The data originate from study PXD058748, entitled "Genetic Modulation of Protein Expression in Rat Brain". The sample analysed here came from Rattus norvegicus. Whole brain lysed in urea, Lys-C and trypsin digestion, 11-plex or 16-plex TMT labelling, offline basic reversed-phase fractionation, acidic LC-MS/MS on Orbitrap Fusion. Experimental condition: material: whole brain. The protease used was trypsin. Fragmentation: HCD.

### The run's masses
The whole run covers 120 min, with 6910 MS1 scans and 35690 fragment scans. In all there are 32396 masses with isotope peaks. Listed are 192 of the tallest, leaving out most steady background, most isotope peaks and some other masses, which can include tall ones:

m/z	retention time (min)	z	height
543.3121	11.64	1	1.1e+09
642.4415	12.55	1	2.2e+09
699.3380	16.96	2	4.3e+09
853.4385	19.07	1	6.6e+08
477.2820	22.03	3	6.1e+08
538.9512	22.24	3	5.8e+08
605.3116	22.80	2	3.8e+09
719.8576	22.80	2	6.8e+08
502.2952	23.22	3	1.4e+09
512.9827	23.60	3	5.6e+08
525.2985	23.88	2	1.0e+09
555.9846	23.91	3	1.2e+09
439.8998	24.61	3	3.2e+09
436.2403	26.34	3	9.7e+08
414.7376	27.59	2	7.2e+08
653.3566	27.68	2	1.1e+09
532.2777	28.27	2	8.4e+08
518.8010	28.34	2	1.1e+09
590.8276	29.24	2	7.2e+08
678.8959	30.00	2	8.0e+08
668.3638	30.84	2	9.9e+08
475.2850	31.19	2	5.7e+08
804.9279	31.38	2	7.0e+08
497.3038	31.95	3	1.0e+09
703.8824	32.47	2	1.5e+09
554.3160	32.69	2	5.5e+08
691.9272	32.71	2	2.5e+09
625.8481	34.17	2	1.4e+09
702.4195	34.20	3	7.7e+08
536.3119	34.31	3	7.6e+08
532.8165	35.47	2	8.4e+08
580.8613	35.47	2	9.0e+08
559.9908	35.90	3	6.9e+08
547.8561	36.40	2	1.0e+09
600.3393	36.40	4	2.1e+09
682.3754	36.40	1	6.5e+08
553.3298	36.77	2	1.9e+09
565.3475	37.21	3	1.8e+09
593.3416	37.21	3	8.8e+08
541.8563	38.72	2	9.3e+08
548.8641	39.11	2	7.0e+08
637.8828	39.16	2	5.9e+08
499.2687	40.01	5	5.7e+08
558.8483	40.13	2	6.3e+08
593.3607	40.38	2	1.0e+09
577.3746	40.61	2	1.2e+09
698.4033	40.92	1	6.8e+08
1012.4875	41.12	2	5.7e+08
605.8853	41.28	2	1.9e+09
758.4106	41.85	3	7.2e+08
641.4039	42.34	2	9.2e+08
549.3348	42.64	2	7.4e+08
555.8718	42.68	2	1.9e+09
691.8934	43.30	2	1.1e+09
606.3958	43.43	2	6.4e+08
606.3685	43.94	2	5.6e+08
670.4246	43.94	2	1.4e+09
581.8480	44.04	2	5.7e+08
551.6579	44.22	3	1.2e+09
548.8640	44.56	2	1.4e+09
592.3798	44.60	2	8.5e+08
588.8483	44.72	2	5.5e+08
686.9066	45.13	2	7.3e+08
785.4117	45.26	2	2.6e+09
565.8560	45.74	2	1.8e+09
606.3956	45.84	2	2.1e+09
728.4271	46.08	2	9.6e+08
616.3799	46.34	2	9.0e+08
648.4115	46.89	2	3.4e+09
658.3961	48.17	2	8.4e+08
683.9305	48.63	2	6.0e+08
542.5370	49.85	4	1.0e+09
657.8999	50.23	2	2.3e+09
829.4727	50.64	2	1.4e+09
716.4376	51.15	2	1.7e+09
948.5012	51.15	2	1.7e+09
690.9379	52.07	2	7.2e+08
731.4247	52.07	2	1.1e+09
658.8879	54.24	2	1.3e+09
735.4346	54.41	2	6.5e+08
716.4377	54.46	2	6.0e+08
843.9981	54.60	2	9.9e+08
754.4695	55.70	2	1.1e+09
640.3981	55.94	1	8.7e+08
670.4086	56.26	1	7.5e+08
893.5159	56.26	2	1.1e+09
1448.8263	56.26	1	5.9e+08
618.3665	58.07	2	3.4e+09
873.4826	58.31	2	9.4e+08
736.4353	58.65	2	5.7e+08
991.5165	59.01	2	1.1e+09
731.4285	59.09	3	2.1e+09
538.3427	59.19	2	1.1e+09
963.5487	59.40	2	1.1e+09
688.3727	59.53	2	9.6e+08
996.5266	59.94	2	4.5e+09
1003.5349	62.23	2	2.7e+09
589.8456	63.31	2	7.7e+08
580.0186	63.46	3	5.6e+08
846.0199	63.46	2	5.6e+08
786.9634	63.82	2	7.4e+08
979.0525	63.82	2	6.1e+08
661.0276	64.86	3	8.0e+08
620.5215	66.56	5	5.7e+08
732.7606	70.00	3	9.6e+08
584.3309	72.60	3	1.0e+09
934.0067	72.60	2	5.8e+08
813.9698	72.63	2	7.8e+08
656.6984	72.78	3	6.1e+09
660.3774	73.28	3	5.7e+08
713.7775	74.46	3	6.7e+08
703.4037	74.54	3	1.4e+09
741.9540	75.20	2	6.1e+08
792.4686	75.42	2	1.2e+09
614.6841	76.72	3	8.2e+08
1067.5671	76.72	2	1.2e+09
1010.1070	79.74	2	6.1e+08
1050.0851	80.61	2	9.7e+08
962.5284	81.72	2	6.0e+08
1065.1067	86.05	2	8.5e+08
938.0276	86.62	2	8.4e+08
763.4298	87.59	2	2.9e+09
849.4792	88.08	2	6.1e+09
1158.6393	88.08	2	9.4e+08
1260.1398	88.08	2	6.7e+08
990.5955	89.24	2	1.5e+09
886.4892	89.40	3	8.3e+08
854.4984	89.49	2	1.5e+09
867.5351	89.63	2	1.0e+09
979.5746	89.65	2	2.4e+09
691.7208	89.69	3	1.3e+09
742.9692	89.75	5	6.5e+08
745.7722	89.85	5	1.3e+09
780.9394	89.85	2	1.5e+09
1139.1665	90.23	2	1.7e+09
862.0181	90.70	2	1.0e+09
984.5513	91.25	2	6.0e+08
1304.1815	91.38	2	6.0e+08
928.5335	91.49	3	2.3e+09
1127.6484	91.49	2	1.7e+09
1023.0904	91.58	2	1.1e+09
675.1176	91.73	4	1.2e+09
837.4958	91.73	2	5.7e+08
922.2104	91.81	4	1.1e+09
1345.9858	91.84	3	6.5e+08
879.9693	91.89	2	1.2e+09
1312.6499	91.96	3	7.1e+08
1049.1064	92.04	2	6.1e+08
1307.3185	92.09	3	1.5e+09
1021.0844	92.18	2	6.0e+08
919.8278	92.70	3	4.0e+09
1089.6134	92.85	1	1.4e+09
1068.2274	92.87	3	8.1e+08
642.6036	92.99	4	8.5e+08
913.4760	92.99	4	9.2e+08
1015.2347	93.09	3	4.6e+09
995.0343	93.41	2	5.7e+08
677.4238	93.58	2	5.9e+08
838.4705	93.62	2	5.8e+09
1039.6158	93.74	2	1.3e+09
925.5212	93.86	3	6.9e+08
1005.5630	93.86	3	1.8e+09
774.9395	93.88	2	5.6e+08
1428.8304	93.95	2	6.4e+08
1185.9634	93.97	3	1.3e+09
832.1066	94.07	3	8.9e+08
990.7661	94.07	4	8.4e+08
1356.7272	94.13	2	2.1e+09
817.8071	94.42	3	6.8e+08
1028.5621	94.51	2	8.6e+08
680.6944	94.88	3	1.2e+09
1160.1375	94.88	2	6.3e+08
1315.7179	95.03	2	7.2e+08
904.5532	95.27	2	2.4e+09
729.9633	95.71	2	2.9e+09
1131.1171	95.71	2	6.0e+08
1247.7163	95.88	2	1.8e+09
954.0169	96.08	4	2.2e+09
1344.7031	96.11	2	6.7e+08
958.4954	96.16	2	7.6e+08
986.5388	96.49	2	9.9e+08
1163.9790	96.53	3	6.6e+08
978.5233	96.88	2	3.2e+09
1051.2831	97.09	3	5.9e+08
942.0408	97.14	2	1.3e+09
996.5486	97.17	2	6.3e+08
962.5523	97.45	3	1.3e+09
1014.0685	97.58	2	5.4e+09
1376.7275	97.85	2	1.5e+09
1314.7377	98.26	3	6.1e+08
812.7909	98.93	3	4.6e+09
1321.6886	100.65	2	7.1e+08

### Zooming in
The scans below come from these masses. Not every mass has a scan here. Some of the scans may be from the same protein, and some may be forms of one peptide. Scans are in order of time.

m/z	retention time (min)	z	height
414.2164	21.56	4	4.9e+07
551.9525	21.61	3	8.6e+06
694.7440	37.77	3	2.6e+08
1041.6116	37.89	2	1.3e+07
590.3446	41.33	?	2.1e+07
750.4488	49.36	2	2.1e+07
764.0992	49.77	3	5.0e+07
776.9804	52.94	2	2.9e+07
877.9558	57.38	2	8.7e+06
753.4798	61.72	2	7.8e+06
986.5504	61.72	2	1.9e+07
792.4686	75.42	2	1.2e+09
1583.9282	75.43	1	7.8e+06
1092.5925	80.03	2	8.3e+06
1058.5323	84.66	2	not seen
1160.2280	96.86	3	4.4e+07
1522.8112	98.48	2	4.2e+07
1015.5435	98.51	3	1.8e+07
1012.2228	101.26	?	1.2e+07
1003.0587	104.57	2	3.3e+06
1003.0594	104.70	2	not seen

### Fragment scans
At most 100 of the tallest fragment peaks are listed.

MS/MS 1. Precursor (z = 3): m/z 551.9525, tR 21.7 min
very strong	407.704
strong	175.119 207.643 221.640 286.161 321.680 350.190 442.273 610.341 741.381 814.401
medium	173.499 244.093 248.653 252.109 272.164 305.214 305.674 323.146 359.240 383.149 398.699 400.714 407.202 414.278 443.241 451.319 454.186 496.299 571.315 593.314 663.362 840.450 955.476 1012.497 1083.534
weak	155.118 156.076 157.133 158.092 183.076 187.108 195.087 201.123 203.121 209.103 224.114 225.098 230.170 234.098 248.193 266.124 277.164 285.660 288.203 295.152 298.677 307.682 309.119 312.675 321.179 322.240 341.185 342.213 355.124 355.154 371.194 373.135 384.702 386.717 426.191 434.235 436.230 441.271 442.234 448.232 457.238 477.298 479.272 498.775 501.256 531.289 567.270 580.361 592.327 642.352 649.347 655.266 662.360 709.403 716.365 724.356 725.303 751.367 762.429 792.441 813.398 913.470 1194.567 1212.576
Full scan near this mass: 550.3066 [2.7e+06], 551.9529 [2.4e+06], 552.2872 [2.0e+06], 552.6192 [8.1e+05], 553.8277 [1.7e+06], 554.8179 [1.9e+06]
Match: [+304.2071]-HEAGDVMGGHAIR
Reliability: very high, 99%
From: Cathepsin B (Ctsb, P00787)
Ions assigned:
mz,ion
175.119,y1 +R
288.203,y2 +I
359.240,y3 +A
496.299,y4 +H
248.653,y4 2+
277.164,y5 2+ +G
610.341,y6 +G
305.674,y6 2+
741.381,y7 +M
371.194,y7 2+
840.450,y8 +V
955.476,y9 +D
1012.497,y10 +G
1083.534,y11 +A
1212.576,y12 +E
442.273,b1 +[+304.2071]-H
221.640,b1 2+
571.315,b2 +E
286.161,b2 2+
642.352,b3 +A
321.680,b3 2+
350.190,b4 2+ +G
814.401,b5 +D
407.704,b5 2+
913.470,b6 +V
457.238,b6 2+
158.092,y1-NH3
342.213,y3-NH3
479.272,y4-NH3
593.314,y6-NH3
724.356,y7-NH3
1194.567,y12-H2O
312.675,b3-H2O 2+
341.185,b4-H2O 2+
398.699,b5-H2O 2+
448.232,b6-H2O 2+
414.278,a1
195.087,internal GH
209.103,internal HA
244.093,internal AGD
252.109,internal GGH
266.124,internal GHA
323.146,internal GGHA
373.135,internal EAGD
383.149,internal MGGH
305.214,cleaved tag

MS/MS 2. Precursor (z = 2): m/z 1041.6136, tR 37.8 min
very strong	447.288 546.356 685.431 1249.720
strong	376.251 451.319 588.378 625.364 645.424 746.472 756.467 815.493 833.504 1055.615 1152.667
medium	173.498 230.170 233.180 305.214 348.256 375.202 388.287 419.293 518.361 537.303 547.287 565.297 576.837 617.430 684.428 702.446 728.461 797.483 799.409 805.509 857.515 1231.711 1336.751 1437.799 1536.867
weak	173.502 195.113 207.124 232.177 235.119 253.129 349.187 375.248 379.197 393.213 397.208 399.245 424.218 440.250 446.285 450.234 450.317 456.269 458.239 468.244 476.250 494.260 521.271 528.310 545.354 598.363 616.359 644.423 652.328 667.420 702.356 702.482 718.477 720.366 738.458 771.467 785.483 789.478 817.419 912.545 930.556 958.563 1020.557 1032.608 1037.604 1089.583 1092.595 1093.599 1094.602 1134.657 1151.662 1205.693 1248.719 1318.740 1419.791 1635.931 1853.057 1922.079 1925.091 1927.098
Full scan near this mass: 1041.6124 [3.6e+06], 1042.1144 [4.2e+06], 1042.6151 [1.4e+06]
Match: [+304.2071]-AAVVTSPPPTTAPHK[+304.2071]
Reliability: very high, 99%
From: Alpha-adducin (Add1, Q63028)
Ions assigned:
mz,ion
451.319,y1 +K[+304.2071]
588.378,y2 +H
685.431,y3 +P
756.467,y4 +A
857.515,y5 +T
958.563,y6 +T
1055.615,y7 +P
528.310,y7 2+
1152.667,y8 +P
576.837,y8 2+
1249.720,y9 +P
625.364,y9 2+
1336.751,y10 +S
1437.799,y11 +T
1536.867,y12 +V
1635.931,y13 +V
376.251,b1 +[+304.2071]-A
447.288,b2 +A
546.356,b3 +V
645.424,b4 +V
746.472,b5 +T
833.504,b6 +S
930.556,b7 +P
667.420,y3-H2O
738.458,y4-H2O
1037.604,y7-H2O
1134.657,y8-H2O
1231.711,y9-H2O
616.359,y9-H2O 2+
1318.740,y10-H2O
1419.791,y11-H2O
728.461,b5-H2O
815.493,b6-H2O
912.545,b7-H2O
348.256,a1
419.293,a2
518.361,a3
617.430,a4
718.477,a5
805.509,a6
1032.608,precursor-H2O 2+
195.113,internal PP
207.124,internal PH-CO
235.119,internal PH
379.197,internal SPPP
393.213,internal PPPT
397.208,internal PPTT
468.244,internal PPTTA
494.260,internal PPPTT
565.297,internal PPPTTA
305.214,cleaved tag

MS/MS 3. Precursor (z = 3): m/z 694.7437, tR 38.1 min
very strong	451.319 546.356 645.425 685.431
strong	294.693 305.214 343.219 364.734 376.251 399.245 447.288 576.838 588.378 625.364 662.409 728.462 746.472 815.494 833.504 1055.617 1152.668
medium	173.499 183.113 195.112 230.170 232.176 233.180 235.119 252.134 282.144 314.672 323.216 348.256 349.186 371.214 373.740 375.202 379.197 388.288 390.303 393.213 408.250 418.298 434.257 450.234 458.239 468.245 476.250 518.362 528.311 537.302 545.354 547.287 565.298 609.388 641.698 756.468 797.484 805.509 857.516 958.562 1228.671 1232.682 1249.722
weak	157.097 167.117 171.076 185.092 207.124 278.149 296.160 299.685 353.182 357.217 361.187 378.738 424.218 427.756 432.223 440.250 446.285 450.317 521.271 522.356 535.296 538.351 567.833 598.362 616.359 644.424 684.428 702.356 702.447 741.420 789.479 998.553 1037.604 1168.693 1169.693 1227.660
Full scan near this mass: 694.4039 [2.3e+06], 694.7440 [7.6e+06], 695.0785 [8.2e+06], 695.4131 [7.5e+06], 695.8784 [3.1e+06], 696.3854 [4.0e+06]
Same neutral mass as scan 2, at another charge and at about the same time. The peaks in common include that scan's y5, y6, y7, y7 2+, y8, y8 2+, y9 and y9 2+.
Match: [+304.2071]-AAVVTSPPPTTAPHK[+304.2071]
Reliability: very high, 99%
From: Alpha-adducin (Add1, Q63028)
Ions assigned:
mz,ion
451.319,y1 +K[+304.2071]
588.378,y2 +H
294.693,y2 2+
685.431,y3 +P
343.219,y3 2+
756.468,y4 +A
378.738,y4 2+
857.516,y5 +T
958.562,y6 +T
1055.617,y7 +P
528.311,y7 2+
1152.668,y8 +P
576.838,y8 2+
1249.722,y9 +P
625.364,y9 2+
376.251,b1 +[+304.2071]-A
447.288,b2 +A
546.356,b3 +V
645.425,b4 +V
746.472,b5 +T
833.504,b6 +S
1037.604,y7-H2O
567.833,y8-H2O 2+
616.359,y9-H2O 2+
728.462,b5-H2O
815.494,b6-H2O
348.256,a1
518.362,a3
805.509,a6
157.097,internal SP-CO
167.117,internal PP-CO
185.092,internal SP
195.112,internal PP
207.124,internal PH-CO
235.119,internal PH
278.149,internal PPT-H2O
282.144,internal SPP
296.160,internal PPT
379.197,internal SPPP
393.213,internal PPPT
468.245,internal PPTTA
565.298,internal PPPTTA
305.214,cleaved tag

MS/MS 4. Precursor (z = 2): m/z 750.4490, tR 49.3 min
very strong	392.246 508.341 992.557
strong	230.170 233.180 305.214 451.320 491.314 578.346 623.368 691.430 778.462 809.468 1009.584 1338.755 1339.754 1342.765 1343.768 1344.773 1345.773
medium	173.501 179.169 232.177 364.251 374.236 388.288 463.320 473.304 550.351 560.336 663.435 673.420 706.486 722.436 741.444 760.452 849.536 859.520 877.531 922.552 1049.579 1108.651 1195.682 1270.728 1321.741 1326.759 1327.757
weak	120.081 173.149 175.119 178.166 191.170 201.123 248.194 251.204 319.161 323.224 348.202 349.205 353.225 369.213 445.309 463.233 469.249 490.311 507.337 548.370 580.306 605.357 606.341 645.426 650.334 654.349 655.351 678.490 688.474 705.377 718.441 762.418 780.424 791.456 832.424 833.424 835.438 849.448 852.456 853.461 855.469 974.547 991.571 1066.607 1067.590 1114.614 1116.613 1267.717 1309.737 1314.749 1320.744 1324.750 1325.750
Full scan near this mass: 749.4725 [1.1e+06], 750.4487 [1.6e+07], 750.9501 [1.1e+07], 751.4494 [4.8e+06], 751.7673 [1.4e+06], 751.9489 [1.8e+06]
Match: [+304.2071]-SVSLSVDGK[+304.2071]
Reliability: very high, 99%
From: a variant or close relative of DIRAS family GTPase 2 (Diras2, A0A8I5ZKR8)
Ions assigned:
mz,ion
451.320,y1 +K[+304.2071]
508.341,y2 +G
623.368,y3 +D
722.436,y4 +V
809.468,y5 +S
922.552,y6 +L
1009.584,y7 +S
1108.651,y8 +V
392.246,b1 +[+304.2071]-S
491.314,b2 +V
578.346,b3 +S
691.430,b4 +L
778.462,b5 +S
877.531,b6 +V
992.557,b7 +D
1049.579,b8 +G
605.357,y3-H2O
606.341,y3-NH3
791.456,y5-H2O
991.571,y7-H2O
473.304,b2-H2O
560.336,b3-H2O
673.420,b4-H2O
760.452,b5-H2O
859.520,b6-H2O
974.547,b7-H2O
364.251,a1
463.320,a2
550.351,a3
663.435,a4
849.536,a6
741.444,precursor-H2O 2+
201.123,internal SL
305.214,cleaved tag

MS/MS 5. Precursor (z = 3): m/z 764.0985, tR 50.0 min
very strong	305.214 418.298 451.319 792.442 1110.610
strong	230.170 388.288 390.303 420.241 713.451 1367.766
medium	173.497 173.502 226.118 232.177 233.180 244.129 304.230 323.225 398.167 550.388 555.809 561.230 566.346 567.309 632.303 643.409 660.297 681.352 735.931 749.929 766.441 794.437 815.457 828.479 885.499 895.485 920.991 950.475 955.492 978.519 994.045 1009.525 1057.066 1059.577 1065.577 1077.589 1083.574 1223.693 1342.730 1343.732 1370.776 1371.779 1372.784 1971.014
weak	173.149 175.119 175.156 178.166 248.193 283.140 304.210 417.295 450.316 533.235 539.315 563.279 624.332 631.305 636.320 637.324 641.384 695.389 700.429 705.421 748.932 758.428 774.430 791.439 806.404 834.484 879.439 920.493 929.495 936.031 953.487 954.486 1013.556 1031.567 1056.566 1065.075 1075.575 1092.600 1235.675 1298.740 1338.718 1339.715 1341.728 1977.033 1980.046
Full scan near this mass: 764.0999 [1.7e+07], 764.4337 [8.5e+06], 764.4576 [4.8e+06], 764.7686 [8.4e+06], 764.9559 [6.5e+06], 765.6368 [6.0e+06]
Match: [+304.2071]-DFGGITNGK[+304.2071]PEDK[+304.2071]
Reliability: very high, 99%
From: Complex I assembly factor ACAD9, mitochondrial (Acad9, B1WC61)
Ions assigned:
mz,ion
451.319,y1 +K[+304.2071]
566.346,y2 +D
695.389,y3 +E
792.442,y4 +P
641.384,y6 2+ +GK[+304.2071]
748.932,y8 2+ +TN
936.031,y12 2+
420.241,b1 +[+304.2071]-D
567.309,b2 +F
624.332,b3 +G
681.352,b4 +G
794.437,b5 +I
895.485,b6 +T
1009.525,b7 +N
749.929,b9 2+ +GK[+304.2071]
920.493,b12 2+ +PED
774.430,y4-H2O
539.315,a2
766.441,a5
758.428,precursor-NH3 3+
705.421,internal TNGK[+304.2071]
305.214,cleaved tag
920.991,b12 2+ M+1

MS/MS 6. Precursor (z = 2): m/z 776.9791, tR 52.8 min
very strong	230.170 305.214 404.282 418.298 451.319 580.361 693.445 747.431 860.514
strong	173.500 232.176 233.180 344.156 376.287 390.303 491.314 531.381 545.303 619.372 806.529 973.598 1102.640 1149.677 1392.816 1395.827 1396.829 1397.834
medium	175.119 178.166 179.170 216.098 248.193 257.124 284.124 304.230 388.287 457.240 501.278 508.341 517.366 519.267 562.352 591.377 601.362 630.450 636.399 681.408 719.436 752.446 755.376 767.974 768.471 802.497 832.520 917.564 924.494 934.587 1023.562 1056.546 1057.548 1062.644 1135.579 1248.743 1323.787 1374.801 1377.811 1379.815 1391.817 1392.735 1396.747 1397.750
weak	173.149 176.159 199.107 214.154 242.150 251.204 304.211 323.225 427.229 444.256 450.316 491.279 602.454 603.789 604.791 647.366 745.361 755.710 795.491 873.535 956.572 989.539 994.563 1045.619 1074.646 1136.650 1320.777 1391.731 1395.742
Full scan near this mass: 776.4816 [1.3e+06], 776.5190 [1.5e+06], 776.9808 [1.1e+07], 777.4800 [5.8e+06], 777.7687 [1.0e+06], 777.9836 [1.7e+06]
Match: [+304.2071]-VSQQILEK[+304.2071]
Reliability: very high, 99%
From: Complex I assembly factor ACAD9, mitochondrial (Acad9, B1WC61)
Ions assigned:
mz,ion
451.319,y1 +K[+304.2071]
580.361,y2 +E
693.445,y3 +L
806.529,y4 +I
934.587,y5 +Q
1062.644,y6 +Q
1149.677,y7 +S
404.282,b1 +[+304.2071]-V
491.314,b2 +S
619.372,b3 +Q
747.431,b4 +Q
860.514,b5 +I
973.598,b6 +L
1102.640,b7 +E
562.352,y2-H2O
917.564,y5-NH3
1045.619,y6-NH3
601.362,b3-H2O
956.572,b6-NH3
376.287,a1
591.377,a3
719.436,a4
832.520,a5
1074.646,a7
767.974,precursor-H2O 2+
768.471,precursor-NH3 2+
214.154,internal QI-CO
216.098,internal SQ
242.150,internal QI
257.124,internal QQ
344.156,internal SQQ
457.240,internal SQQI
305.214,cleaved tag

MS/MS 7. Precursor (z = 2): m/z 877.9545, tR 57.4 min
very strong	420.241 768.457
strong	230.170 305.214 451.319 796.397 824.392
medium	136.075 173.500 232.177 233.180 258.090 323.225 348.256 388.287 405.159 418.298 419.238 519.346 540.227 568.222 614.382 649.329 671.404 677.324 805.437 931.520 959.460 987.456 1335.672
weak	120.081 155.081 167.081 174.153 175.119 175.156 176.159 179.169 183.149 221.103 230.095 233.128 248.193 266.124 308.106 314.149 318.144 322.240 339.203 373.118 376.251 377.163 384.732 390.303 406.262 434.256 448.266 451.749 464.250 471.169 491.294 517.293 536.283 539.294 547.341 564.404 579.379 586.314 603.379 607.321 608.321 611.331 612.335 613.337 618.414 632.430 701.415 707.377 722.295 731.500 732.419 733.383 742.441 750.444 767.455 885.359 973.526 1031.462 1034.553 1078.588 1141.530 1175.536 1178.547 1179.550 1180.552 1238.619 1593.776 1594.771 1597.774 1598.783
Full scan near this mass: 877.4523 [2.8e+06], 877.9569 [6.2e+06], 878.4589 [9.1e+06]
Match: [+304.2071]-DPC[+57.0215]FYPGYK[+304.2071]
Reliability: very high, 99%
From: Ectonucleoside triphosphate diphosphohydrolase 1 (Entpd1, P97687)
Ions assigned:
mz,ion
451.319,y1 +K[+304.2071]
614.382,y2 +Y
671.404,y3 +G
768.457,y4 +P
384.732,y4 2+
931.520,y5 +Y
1078.588,y6 +F
1238.619,y7 +C[+57.0215]
1335.672,y8 +P
420.241,b1 +[+304.2071]-D
517.293,b2 +P
677.324,b3 +C[+57.0215]
824.392,b4 +F
987.456,b5 +Y
1141.530,b7 +PG
750.444,y4-H2O
649.329,a3
796.397,a4
959.460,a5
155.081,internal PG
230.095,internal PC[+57.0215]-CO
258.090,internal PC[+57.0215]
308.106,internal C[+57.0215]F
318.144,internal YPG
405.159,internal PC[+57.0215]F
471.169,internal C[+57.0215]FY
568.222,internal PC[+57.0215]FY
722.295,internal PC[+57.0215]FYPG
120.081,immonium F
136.075,immonium Y
305.214,cleaved tag

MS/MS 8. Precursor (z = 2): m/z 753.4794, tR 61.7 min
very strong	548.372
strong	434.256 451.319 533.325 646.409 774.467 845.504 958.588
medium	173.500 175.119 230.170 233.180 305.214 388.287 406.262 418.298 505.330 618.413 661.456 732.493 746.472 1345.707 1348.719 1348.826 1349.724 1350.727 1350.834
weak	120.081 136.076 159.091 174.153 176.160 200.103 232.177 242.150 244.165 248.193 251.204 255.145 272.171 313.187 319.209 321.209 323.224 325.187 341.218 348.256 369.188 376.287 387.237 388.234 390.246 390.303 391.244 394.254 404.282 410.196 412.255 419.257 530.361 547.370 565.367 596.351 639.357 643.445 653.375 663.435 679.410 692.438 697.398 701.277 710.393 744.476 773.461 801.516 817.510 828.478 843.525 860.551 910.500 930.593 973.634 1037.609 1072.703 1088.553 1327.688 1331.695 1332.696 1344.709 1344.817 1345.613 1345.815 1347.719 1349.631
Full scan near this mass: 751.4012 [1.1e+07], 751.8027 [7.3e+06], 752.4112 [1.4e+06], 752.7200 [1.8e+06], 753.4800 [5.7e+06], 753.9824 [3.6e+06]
Match: [+304.2071]-EVIQALPK[+304.2071]
Reliability: low, 50%
Competing matches: [+304.2071]-EVLQALPK[+304.2071] [low, 50%]
From: Neutral cholesterol ester hydrolase 1 (Nceh1, B2GV54)
Ions assigned (best match):
mz,ion
451.319,y1 +K[+304.2071]
548.372,y2 +P
661.456,y3 +L
732.493,y4 +A
860.551,y5 +Q
973.634,y6 +I
1072.703,y7 +V
434.256,b1 +[+304.2071]-E
533.325,b2 +V
646.409,b3 +I
774.467,b4 +Q
845.504,b5 +A
958.588,b6 +L
530.361,y2-H2O
643.445,y3-H2O
843.525,y5-NH3
828.478,b5-NH3
406.262,a1
505.330,a2
618.413,a3
746.472,a4
817.510,a5
930.593,a6
744.476,precursor-H2O 2+
200.103,internal QA
242.150,internal IQ
313.187,internal IQA
341.218,internal VIQ
412.255,internal VIQA
305.214,cleaved tag

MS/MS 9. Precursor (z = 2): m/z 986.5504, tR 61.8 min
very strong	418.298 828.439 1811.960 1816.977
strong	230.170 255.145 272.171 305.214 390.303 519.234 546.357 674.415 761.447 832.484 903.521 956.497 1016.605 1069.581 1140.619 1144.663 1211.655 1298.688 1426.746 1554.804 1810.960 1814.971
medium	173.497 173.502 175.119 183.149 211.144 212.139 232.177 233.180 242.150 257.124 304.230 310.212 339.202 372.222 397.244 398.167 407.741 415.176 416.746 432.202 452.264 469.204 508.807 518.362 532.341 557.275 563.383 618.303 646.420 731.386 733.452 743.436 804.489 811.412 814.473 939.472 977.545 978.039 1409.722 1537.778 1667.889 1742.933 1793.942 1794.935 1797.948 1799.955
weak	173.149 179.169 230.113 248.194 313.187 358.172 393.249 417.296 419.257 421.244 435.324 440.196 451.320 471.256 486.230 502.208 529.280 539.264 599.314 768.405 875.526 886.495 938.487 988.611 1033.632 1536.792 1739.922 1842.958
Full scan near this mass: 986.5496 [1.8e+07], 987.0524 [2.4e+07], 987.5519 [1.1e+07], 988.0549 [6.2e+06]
Match: [+304.2071]-LQQSAAIQPLVSC[+57.0215]PR
Reliability: very high, 99%
From: Geranylgeranyl transferase type-2 subunit alpha (Rabggta, Q08602)
Ions assigned:
mz,ion
175.119,y1 +R
272.171,y2 +P
432.202,y3 +C[+57.0215]
519.234,y4 +S
618.303,y5 +V
731.386,y6 +L
828.439,y7 +P
956.497,y8 +Q
1069.581,y9 +I
1140.619,y10 +A
1211.655,y11 +A
1298.688,y12 +S
1426.746,y13 +Q
1554.804,y14 +Q
418.298,b1 +[+304.2071]-L
546.357,b2 +Q
674.415,b3 +Q
761.447,b4 +S
832.484,b5 +A
903.521,b6 +A
1016.605,b7 +I
1144.663,b8 +Q
255.145,y2-NH3
415.176,y3-NH3
502.208,y4-NH3
811.412,y7-NH3
938.487,y8-H2O
939.472,y8-NH3
1409.722,y13-NH3
1536.792,y14-H2O
1537.778,y14-NH3
743.436,b4-H2O
814.473,b5-H2O
886.495,b6-NH3
390.303,a1
518.362,a2
646.420,a3
733.452,a4
804.489,a5
875.526,a6
988.611,a7
977.545,precursor-H2O 2+
978.039,precursor-NH3 2+
183.149,internal PL-CO
211.144,internal PL
230.113,internal SAA
242.150,internal IQ
257.124,internal QQ
310.212,internal PLV
313.187,internal AIQ
339.202,internal IQP
358.172,internal QSAA
397.244,internal PLVS
557.275,internal PLVSC[+57.0215]
305.214,cleaved tag

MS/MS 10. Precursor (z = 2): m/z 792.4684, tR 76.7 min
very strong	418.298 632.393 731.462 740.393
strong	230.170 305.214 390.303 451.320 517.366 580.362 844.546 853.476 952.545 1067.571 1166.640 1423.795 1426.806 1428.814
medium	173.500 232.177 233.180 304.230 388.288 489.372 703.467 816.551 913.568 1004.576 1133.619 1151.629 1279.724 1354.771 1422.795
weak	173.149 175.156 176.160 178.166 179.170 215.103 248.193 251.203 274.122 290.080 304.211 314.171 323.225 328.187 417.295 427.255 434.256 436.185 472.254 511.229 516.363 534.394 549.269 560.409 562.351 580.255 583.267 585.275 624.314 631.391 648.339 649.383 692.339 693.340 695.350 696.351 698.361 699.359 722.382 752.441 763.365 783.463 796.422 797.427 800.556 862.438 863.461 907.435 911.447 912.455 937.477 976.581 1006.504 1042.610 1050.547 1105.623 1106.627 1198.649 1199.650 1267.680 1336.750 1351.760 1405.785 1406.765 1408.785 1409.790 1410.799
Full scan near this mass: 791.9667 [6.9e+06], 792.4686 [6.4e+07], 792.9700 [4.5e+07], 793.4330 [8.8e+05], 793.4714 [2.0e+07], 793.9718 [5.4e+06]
Match: [+304.2071]-LVDVIC[+57.0215]EK[+304.2071]
Reliability: very high, 99%
From: Ras-related protein Rab-3A (Rab3a, P63012)
Ions assigned:
mz,ion
451.320,y1 +K[+304.2071]
580.362,y2 +E
740.393,y3 +C[+57.0215]
853.476,y4 +I
952.545,y5 +V
1067.571,y6 +D
1166.640,y7 +V
418.298,b1 +[+304.2071]-L
517.366,b2 +V
632.393,b3 +D
731.462,b4 +V
844.546,b5 +I
1004.576,b6 +C[+57.0215]
1133.619,b7 +E
562.351,y2-H2O
722.382,y3-H2O
1050.547,y6-NH3
390.303,a1
489.372,a2
703.467,a4
816.551,a5
976.581,a6
1105.623,a7
783.463,precursor-H2O 2+
215.103,internal VD
274.122,internal IC[+57.0215]
290.080,internal C[+57.0215]E
314.171,internal VDV
328.187,internal DVI
427.255,internal VDVI
305.214,cleaved tag
1106.627,a7 M+1

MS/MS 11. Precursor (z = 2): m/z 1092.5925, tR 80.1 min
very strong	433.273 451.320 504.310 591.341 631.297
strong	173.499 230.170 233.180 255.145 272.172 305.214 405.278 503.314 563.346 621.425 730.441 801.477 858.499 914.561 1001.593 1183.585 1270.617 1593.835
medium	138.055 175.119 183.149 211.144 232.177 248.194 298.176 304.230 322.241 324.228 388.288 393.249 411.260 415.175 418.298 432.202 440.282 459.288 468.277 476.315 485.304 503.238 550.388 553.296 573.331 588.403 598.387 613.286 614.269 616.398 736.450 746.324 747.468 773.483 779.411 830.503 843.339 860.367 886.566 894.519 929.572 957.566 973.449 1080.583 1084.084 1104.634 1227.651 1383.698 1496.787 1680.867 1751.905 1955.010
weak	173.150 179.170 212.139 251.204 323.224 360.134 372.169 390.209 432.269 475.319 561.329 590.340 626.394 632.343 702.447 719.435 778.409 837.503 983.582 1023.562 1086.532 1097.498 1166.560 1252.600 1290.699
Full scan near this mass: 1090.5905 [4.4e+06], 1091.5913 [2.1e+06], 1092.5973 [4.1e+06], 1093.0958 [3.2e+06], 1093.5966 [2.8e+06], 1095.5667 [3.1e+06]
Match: [+304.2071]-QASPLISPLLNDQAC[+57.0215]PR
Reliability: very high, 99%
From: FERM, ARHGEF and pleckstrin domain-containing protein 1 (Farp1, F1LYQ8)
Ions assigned:
mz,ion
175.119,y1 +R
272.172,y2 +P
432.202,y3 +C[+57.0215]
503.238,y4 +A
631.297,y5 +Q
746.324,y6 +D
860.367,y7 +N
973.449,y8 +L
1086.532,y9 +L
1183.585,y10 +P
1270.617,y11 +S
1383.698,y12 +I
1496.787,y13 +L
1593.835,y14 +P
1680.867,y15 +S
1751.905,y16 +A
433.273,b1 +[+304.2071]-Q
504.310,b2 +A
591.341,b3 +S
801.477,b5 +PL
914.561,b6 +I
1001.593,b7 +S
255.145,y2-NH3
415.175,y3-NH3
614.269,y5-NH3
843.339,y7-NH3
1166.560,y10-NH3
1252.600,y11-H2O
573.331,b3-H2O
983.582,b7-H2O
405.278,a1
476.315,a2
563.346,a3
773.483,a5
886.566,a6
1084.084,precursor-NH3 2+
183.149,internal PL-CO
211.144,internal PL
298.176,internal SPL
324.228,internal PLI
360.134,internal QAC[+57.0215]
411.260,internal SPLI
553.296,internal PLLND
305.214,cleaved tag

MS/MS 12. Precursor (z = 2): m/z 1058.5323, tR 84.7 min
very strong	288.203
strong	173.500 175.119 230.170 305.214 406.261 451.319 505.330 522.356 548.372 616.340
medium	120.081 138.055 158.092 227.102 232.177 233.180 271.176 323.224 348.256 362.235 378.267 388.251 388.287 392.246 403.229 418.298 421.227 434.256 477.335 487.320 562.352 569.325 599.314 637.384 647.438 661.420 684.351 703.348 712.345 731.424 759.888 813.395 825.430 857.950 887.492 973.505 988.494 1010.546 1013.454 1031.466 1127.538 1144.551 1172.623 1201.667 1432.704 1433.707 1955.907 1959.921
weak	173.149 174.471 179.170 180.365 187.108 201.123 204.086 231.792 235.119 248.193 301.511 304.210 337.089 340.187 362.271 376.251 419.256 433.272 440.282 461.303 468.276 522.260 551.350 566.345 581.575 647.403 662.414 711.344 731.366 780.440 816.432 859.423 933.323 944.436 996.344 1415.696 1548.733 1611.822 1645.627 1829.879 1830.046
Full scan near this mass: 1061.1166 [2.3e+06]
Match: [+304.2071]-TYDEMSLIQDNVDLR
Reliability: very high, 99%
From: Transmembrane prolyl 4-hydroxylase (P4htm, A6I372)
Ions assigned:
mz,ion
175.119,y1 +R
288.203,y2 +L
403.229,y3 +D
616.340,y5 +NV
731.366,y6 +D
859.423,y7 +Q
1172.623,y10 +SLI
1432.704,y12 +EM
406.261,b1 +[+304.2071]-T
569.325,b2 +Y
684.351,b3 +D
813.395,b4 +E
944.436,b5 +M
1031.466,b6 +S
1144.551,b7 +L
158.092,y1-NH3
271.176,y2-NH3
599.314,y5-NH3
1013.454,b6-H2O
378.267,a1
305.214,cleaved tag
1433.707,y12 M+1

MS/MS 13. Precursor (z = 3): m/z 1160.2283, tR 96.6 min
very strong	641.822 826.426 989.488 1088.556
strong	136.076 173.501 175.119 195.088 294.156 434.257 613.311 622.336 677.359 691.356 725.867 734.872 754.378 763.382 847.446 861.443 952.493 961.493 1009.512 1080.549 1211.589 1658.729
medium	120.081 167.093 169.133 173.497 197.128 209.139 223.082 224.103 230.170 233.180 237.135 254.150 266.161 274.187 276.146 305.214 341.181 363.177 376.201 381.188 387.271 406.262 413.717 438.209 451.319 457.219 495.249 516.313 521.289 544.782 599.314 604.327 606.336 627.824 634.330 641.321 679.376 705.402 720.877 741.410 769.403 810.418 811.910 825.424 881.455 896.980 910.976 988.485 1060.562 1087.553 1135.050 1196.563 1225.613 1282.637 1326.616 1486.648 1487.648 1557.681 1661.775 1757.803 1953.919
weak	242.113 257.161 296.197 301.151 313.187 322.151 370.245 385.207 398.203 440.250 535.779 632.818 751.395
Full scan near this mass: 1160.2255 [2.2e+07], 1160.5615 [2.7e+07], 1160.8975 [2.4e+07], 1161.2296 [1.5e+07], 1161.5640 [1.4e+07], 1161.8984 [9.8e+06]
Match: [+304.2071]-ESTFGYVHGVSGPVVTAC[+57.0215]DMAGAAMYELVR
Reliability: very high, 99%
From: V-type proton ATPase catalytic subunit A (Atp6v1a, A0A1W2Q641)
Ions assigned:
mz,ion
175.119,y1 +R
274.187,y2 +V
387.271,y3 +L
516.313,y4 +E
679.376,y5 +Y
810.418,y6 +M
881.455,y7 +A
952.493,y8 +A
1009.512,y9 +G
1080.549,y10 +A
1211.589,y11 +M
1326.616,y12 +D
1486.648,y13 +C[+57.0215]
1557.681,y14 +A
1658.729,y15 +T
1757.803,y16 +V
1953.919,y18 +PV
434.257,b1 +[+304.2071]-E
521.289,b2 +S
622.336,b3 +T
769.403,b4 +F
826.426,b5 +G
989.488,b6 +Y
1088.556,b7 +V
1225.613,b8 +H
613.311,b8 2+
1282.637,b9 +G
641.822,b9 2+
691.356,b10 2+ +V
734.872,b11 2+ +S
763.382,b12 2+ +G
811.910,b13 2+ +P
861.443,b14 2+ +V
910.976,b15 2+ +V
961.493,b16 2+ +T
257.161,y2-NH3
370.245,y3-NH3
604.327,b3-H2O
751.395,b4-H2O
632.818,b9-H2O 2+
725.867,b11-H2O 2+
754.378,b12-H2O 2+
406.262,a1
741.410,a4
1060.562,a7
167.093,internal HG-CO
169.133,internal PV-CO
195.088,internal HG
197.128,internal PV
209.139,internal VH-CO
224.103,internal SGP-H2O
237.135,internal VH
242.113,internal SGP
254.150,internal GPV
294.156,internal VHG
296.197,internal PVV
301.151,internal GVSG
341.181,internal VSGP
381.188,internal HGVS
457.219,internal GYVH
120.081,immonium F
136.076,immonium Y
305.214,cleaved tag
1487.648,y13 M+1

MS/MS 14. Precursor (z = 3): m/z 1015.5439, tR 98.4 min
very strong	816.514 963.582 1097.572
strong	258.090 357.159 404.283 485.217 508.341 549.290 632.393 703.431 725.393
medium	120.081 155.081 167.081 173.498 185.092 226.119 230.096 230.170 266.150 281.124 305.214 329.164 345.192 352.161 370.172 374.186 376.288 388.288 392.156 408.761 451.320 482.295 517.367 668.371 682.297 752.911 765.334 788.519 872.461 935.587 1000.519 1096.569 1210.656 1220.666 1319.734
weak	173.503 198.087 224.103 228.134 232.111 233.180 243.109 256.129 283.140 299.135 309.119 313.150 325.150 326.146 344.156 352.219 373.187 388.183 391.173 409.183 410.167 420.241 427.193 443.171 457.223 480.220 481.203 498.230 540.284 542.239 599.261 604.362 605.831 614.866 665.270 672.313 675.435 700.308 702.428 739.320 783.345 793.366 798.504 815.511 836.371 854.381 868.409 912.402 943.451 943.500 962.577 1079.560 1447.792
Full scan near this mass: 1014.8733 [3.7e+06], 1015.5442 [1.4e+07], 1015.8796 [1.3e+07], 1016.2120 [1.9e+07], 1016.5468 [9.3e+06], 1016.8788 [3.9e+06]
Match: [+304.2071]-VLDALFPC[+57.0215]VQGGTTAIPGAFGC[+57.0215]GK[+304.2071]
Reliability: very high, 99%
From: V-type proton ATPase catalytic subunit A (Atp6v1a, A0A1W2Q641)
Ions assigned:
mz,ion
451.320,y1 +K[+304.2071]
508.341,y2 +G
668.371,y3 +C[+57.0215]
725.393,y4 +G
872.461,y5 +F
943.500,y6 +A
1000.519,y7 +G
1097.572,y8 +P
549.290,y8 2+
1210.656,y9 +I
605.831,y9 2+
404.283,b1 +[+304.2071]-V
517.367,b2 +L
632.393,b3 +D
703.431,b4 +A
816.514,b5 +L
963.582,b6 +F
1220.666,b8 +PC[+57.0215]
1319.734,b9 +V
1447.792,b10 +Q
798.504,b5-H2O
376.288,a1
675.435,a4
788.519,a5
935.587,a6
155.081,internal PG
226.119,internal PGA
228.134,internal VQ
230.096,internal PC[+57.0215]-CO
243.109,internal QGG
258.090,internal PC[+57.0215]
344.156,internal QGGT
357.159,internal PC[+57.0215]V
373.187,internal PGAF
485.217,internal PC[+57.0215]VQ
542.239,internal PC[+57.0215]VQG
599.261,internal PC[+57.0215]VQGG
120.081,immonium F
305.214,cleaved tag

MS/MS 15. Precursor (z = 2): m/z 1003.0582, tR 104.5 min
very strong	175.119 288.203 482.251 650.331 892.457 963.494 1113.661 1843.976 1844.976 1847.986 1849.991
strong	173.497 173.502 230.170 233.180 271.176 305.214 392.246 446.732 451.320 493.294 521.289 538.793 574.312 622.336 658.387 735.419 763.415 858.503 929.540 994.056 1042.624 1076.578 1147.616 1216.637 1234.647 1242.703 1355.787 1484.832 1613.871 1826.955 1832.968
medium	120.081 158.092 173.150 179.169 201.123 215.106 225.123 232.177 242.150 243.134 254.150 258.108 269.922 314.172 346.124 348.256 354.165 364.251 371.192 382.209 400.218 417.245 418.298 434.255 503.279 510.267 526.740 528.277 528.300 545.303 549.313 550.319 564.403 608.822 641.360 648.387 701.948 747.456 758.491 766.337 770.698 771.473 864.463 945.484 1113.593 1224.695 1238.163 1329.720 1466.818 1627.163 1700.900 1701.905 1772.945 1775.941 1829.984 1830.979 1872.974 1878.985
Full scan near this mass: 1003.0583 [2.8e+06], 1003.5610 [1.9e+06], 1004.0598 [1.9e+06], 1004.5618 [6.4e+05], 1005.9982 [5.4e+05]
Match: [+304.2071]-SEELEALASLLQELR
Reliability: very high, 99%
From: Neurosecretory protein VGF (Vgf, P20156)
Ions assigned:
mz,ion
175.119,y1 +R
288.203,y2 +L
417.245,y3 +E
545.303,y4 +Q
658.387,y5 +L
771.473,y6 +L
858.503,y7 +S
929.540,y8 +A
1042.624,y9 +L
1113.661,y10 +A
1242.703,y11 +E
1355.787,y12 +L
1484.832,y13 +E
1613.871,y14 +E
392.246,b1 +[+304.2071]-S
521.289,b2 +E
650.331,b3 +E
763.415,b4 +L
892.457,b5 +E
963.494,b6 +A
1076.578,b7 +L
1147.616,b8 +A
1234.647,b9 +S
158.092,y1-NH3
271.176,y2-NH3
400.218,y3-NH3
528.277,y4-NH3
641.360,y5-NH3
1224.695,y11-H2O
1466.818,y13-H2O
503.279,b2-H2O
945.484,b6-H2O
1216.637,b9-H2O
1329.720,b10-H2O
1700.900,b13-NH3
364.251,a1
493.294,a2
622.336,a3
735.419,a4
864.463,a5
994.056,precursor-H2O 2+
201.123,internal SL
225.123,internal EL-H2O
242.150,internal LQ
243.134,internal EL
258.108,internal QE
314.172,internal LEA
371.192,internal LQE
305.214,cleaved tag
1701.905,b13-NH3 M+1

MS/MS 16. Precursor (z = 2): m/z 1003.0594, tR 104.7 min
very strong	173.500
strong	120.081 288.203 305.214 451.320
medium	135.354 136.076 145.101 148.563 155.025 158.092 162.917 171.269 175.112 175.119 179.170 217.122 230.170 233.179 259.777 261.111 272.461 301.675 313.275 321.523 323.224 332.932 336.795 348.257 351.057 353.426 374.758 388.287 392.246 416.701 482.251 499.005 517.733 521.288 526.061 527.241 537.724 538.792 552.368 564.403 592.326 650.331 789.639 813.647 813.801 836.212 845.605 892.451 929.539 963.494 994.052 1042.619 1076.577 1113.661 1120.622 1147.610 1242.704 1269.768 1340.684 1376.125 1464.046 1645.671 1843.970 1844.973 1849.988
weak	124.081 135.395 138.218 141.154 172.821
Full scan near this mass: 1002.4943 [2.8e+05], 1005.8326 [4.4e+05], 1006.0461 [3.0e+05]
Same precursor as scan 15 and at about the same time. Recurring here: scan 15's b7, b8, y1, y2, y8, y9, y10 and y11.
Match: [+304.2071]-SEELEALASLLQELR
Reliability: very high, 99%
From: Neurosecretory protein VGF (Vgf, P20156)
Ions assigned:
mz,ion
175.119,y1 +R
288.203,y2 +L
929.539,y8
1042.619,y9 +L
1113.661,y10 +A
1242.704,y11 +E
392.246,b1 +[+304.2071]-S
521.288,b2 +E
650.331,b3 +E
892.451,b5 +LE
963.494,b6 +A
1076.577,b7 +L
1147.610,b8 +A
158.092,y1-NH3
994.052,precursor-H2O 2+
305.214,cleaved tag

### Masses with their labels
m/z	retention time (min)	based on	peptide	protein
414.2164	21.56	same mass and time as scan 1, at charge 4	[+304.2071]-HEAGDVMGGHAIR	Ctsb
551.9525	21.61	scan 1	[+304.2071]-HEAGDVMGGHAIR	Ctsb
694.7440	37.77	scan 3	[+304.2071]-AAVVTSPPPTTAPHK[+304.2071]	Add1
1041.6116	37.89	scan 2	[+304.2071]-AAVVTSPPPTTAPHK[+304.2071]	Add1
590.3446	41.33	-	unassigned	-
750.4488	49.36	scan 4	[+304.2071]-SVSLSVDGK[+304.2071]	a variant or close relative of Diras2
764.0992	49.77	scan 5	[+304.2071]-DFGGITNGK[+304.2071]PEDK[+304.2071]	Acad9
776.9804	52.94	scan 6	[+304.2071]-VSQQILEK[+304.2071]	Acad9
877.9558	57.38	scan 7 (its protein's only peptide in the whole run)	[+304.2071]-DPC[+57.0215]FYPGYK[+304.2071]	Entpd1 (rests on one peptide)
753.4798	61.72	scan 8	[+304.2071]-EVIQALPK[+304.2071] (I or L uncertain)	Nceh1
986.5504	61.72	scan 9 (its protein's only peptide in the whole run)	[+304.2071]-LQQSAAIQPLVSC[+57.0215]PR	Rabggta (rests on one peptide)
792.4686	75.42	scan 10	[+304.2071]-LVDVIC[+57.0215]EK[+304.2071]	Rab3a
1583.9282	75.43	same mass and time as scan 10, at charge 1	[+304.2071]-LVDVIC[+57.0215]EK[+304.2071]	Rab3a
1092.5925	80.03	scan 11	[+304.2071]-QASPLISPLLNDQAC[+57.0215]PR	Farp1
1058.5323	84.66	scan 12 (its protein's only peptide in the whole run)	[+304.2071]-TYDEMSLIQDNVDLR	P4htm (rests on one peptide)
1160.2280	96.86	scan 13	[+304.2071]-ESTFGYVHGVSGPVVTAC[+57.0215]DMAGAAMYELVR	Atp6v1a
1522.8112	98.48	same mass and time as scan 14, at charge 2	[+304.2071]-VLDALFPC[+57.0215]VQGGTTAIPGAFGC[+57.0215]GK[+304.2071]	Atp6v1a
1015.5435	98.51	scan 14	[+304.2071]-VLDALFPC[+57.0215]VQGGTTAIPGAFGC[+57.0215]GK[+304.2071]	Atp6v1a
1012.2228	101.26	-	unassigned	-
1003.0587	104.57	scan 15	[+304.2071]-SEELEALASLLQELR	Vgf
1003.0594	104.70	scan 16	[+304.2071]-SEELEALASLLQELR	Vgf

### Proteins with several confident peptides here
- Scans 5 and 6: 2 peptides of Complex I assembly factor ACAD9, mitochondrial (Acad9, B1WC61). These scans cover residues 254-266 and 605-612 of its 625 residues.
- Scans 13 and 14: 2 peptides of V-type proton ATPase catalytic subunit A (Atp6v1a, A0A1W2Q641). These scans cover residues 61-90 and 279-302 of its 663 residues.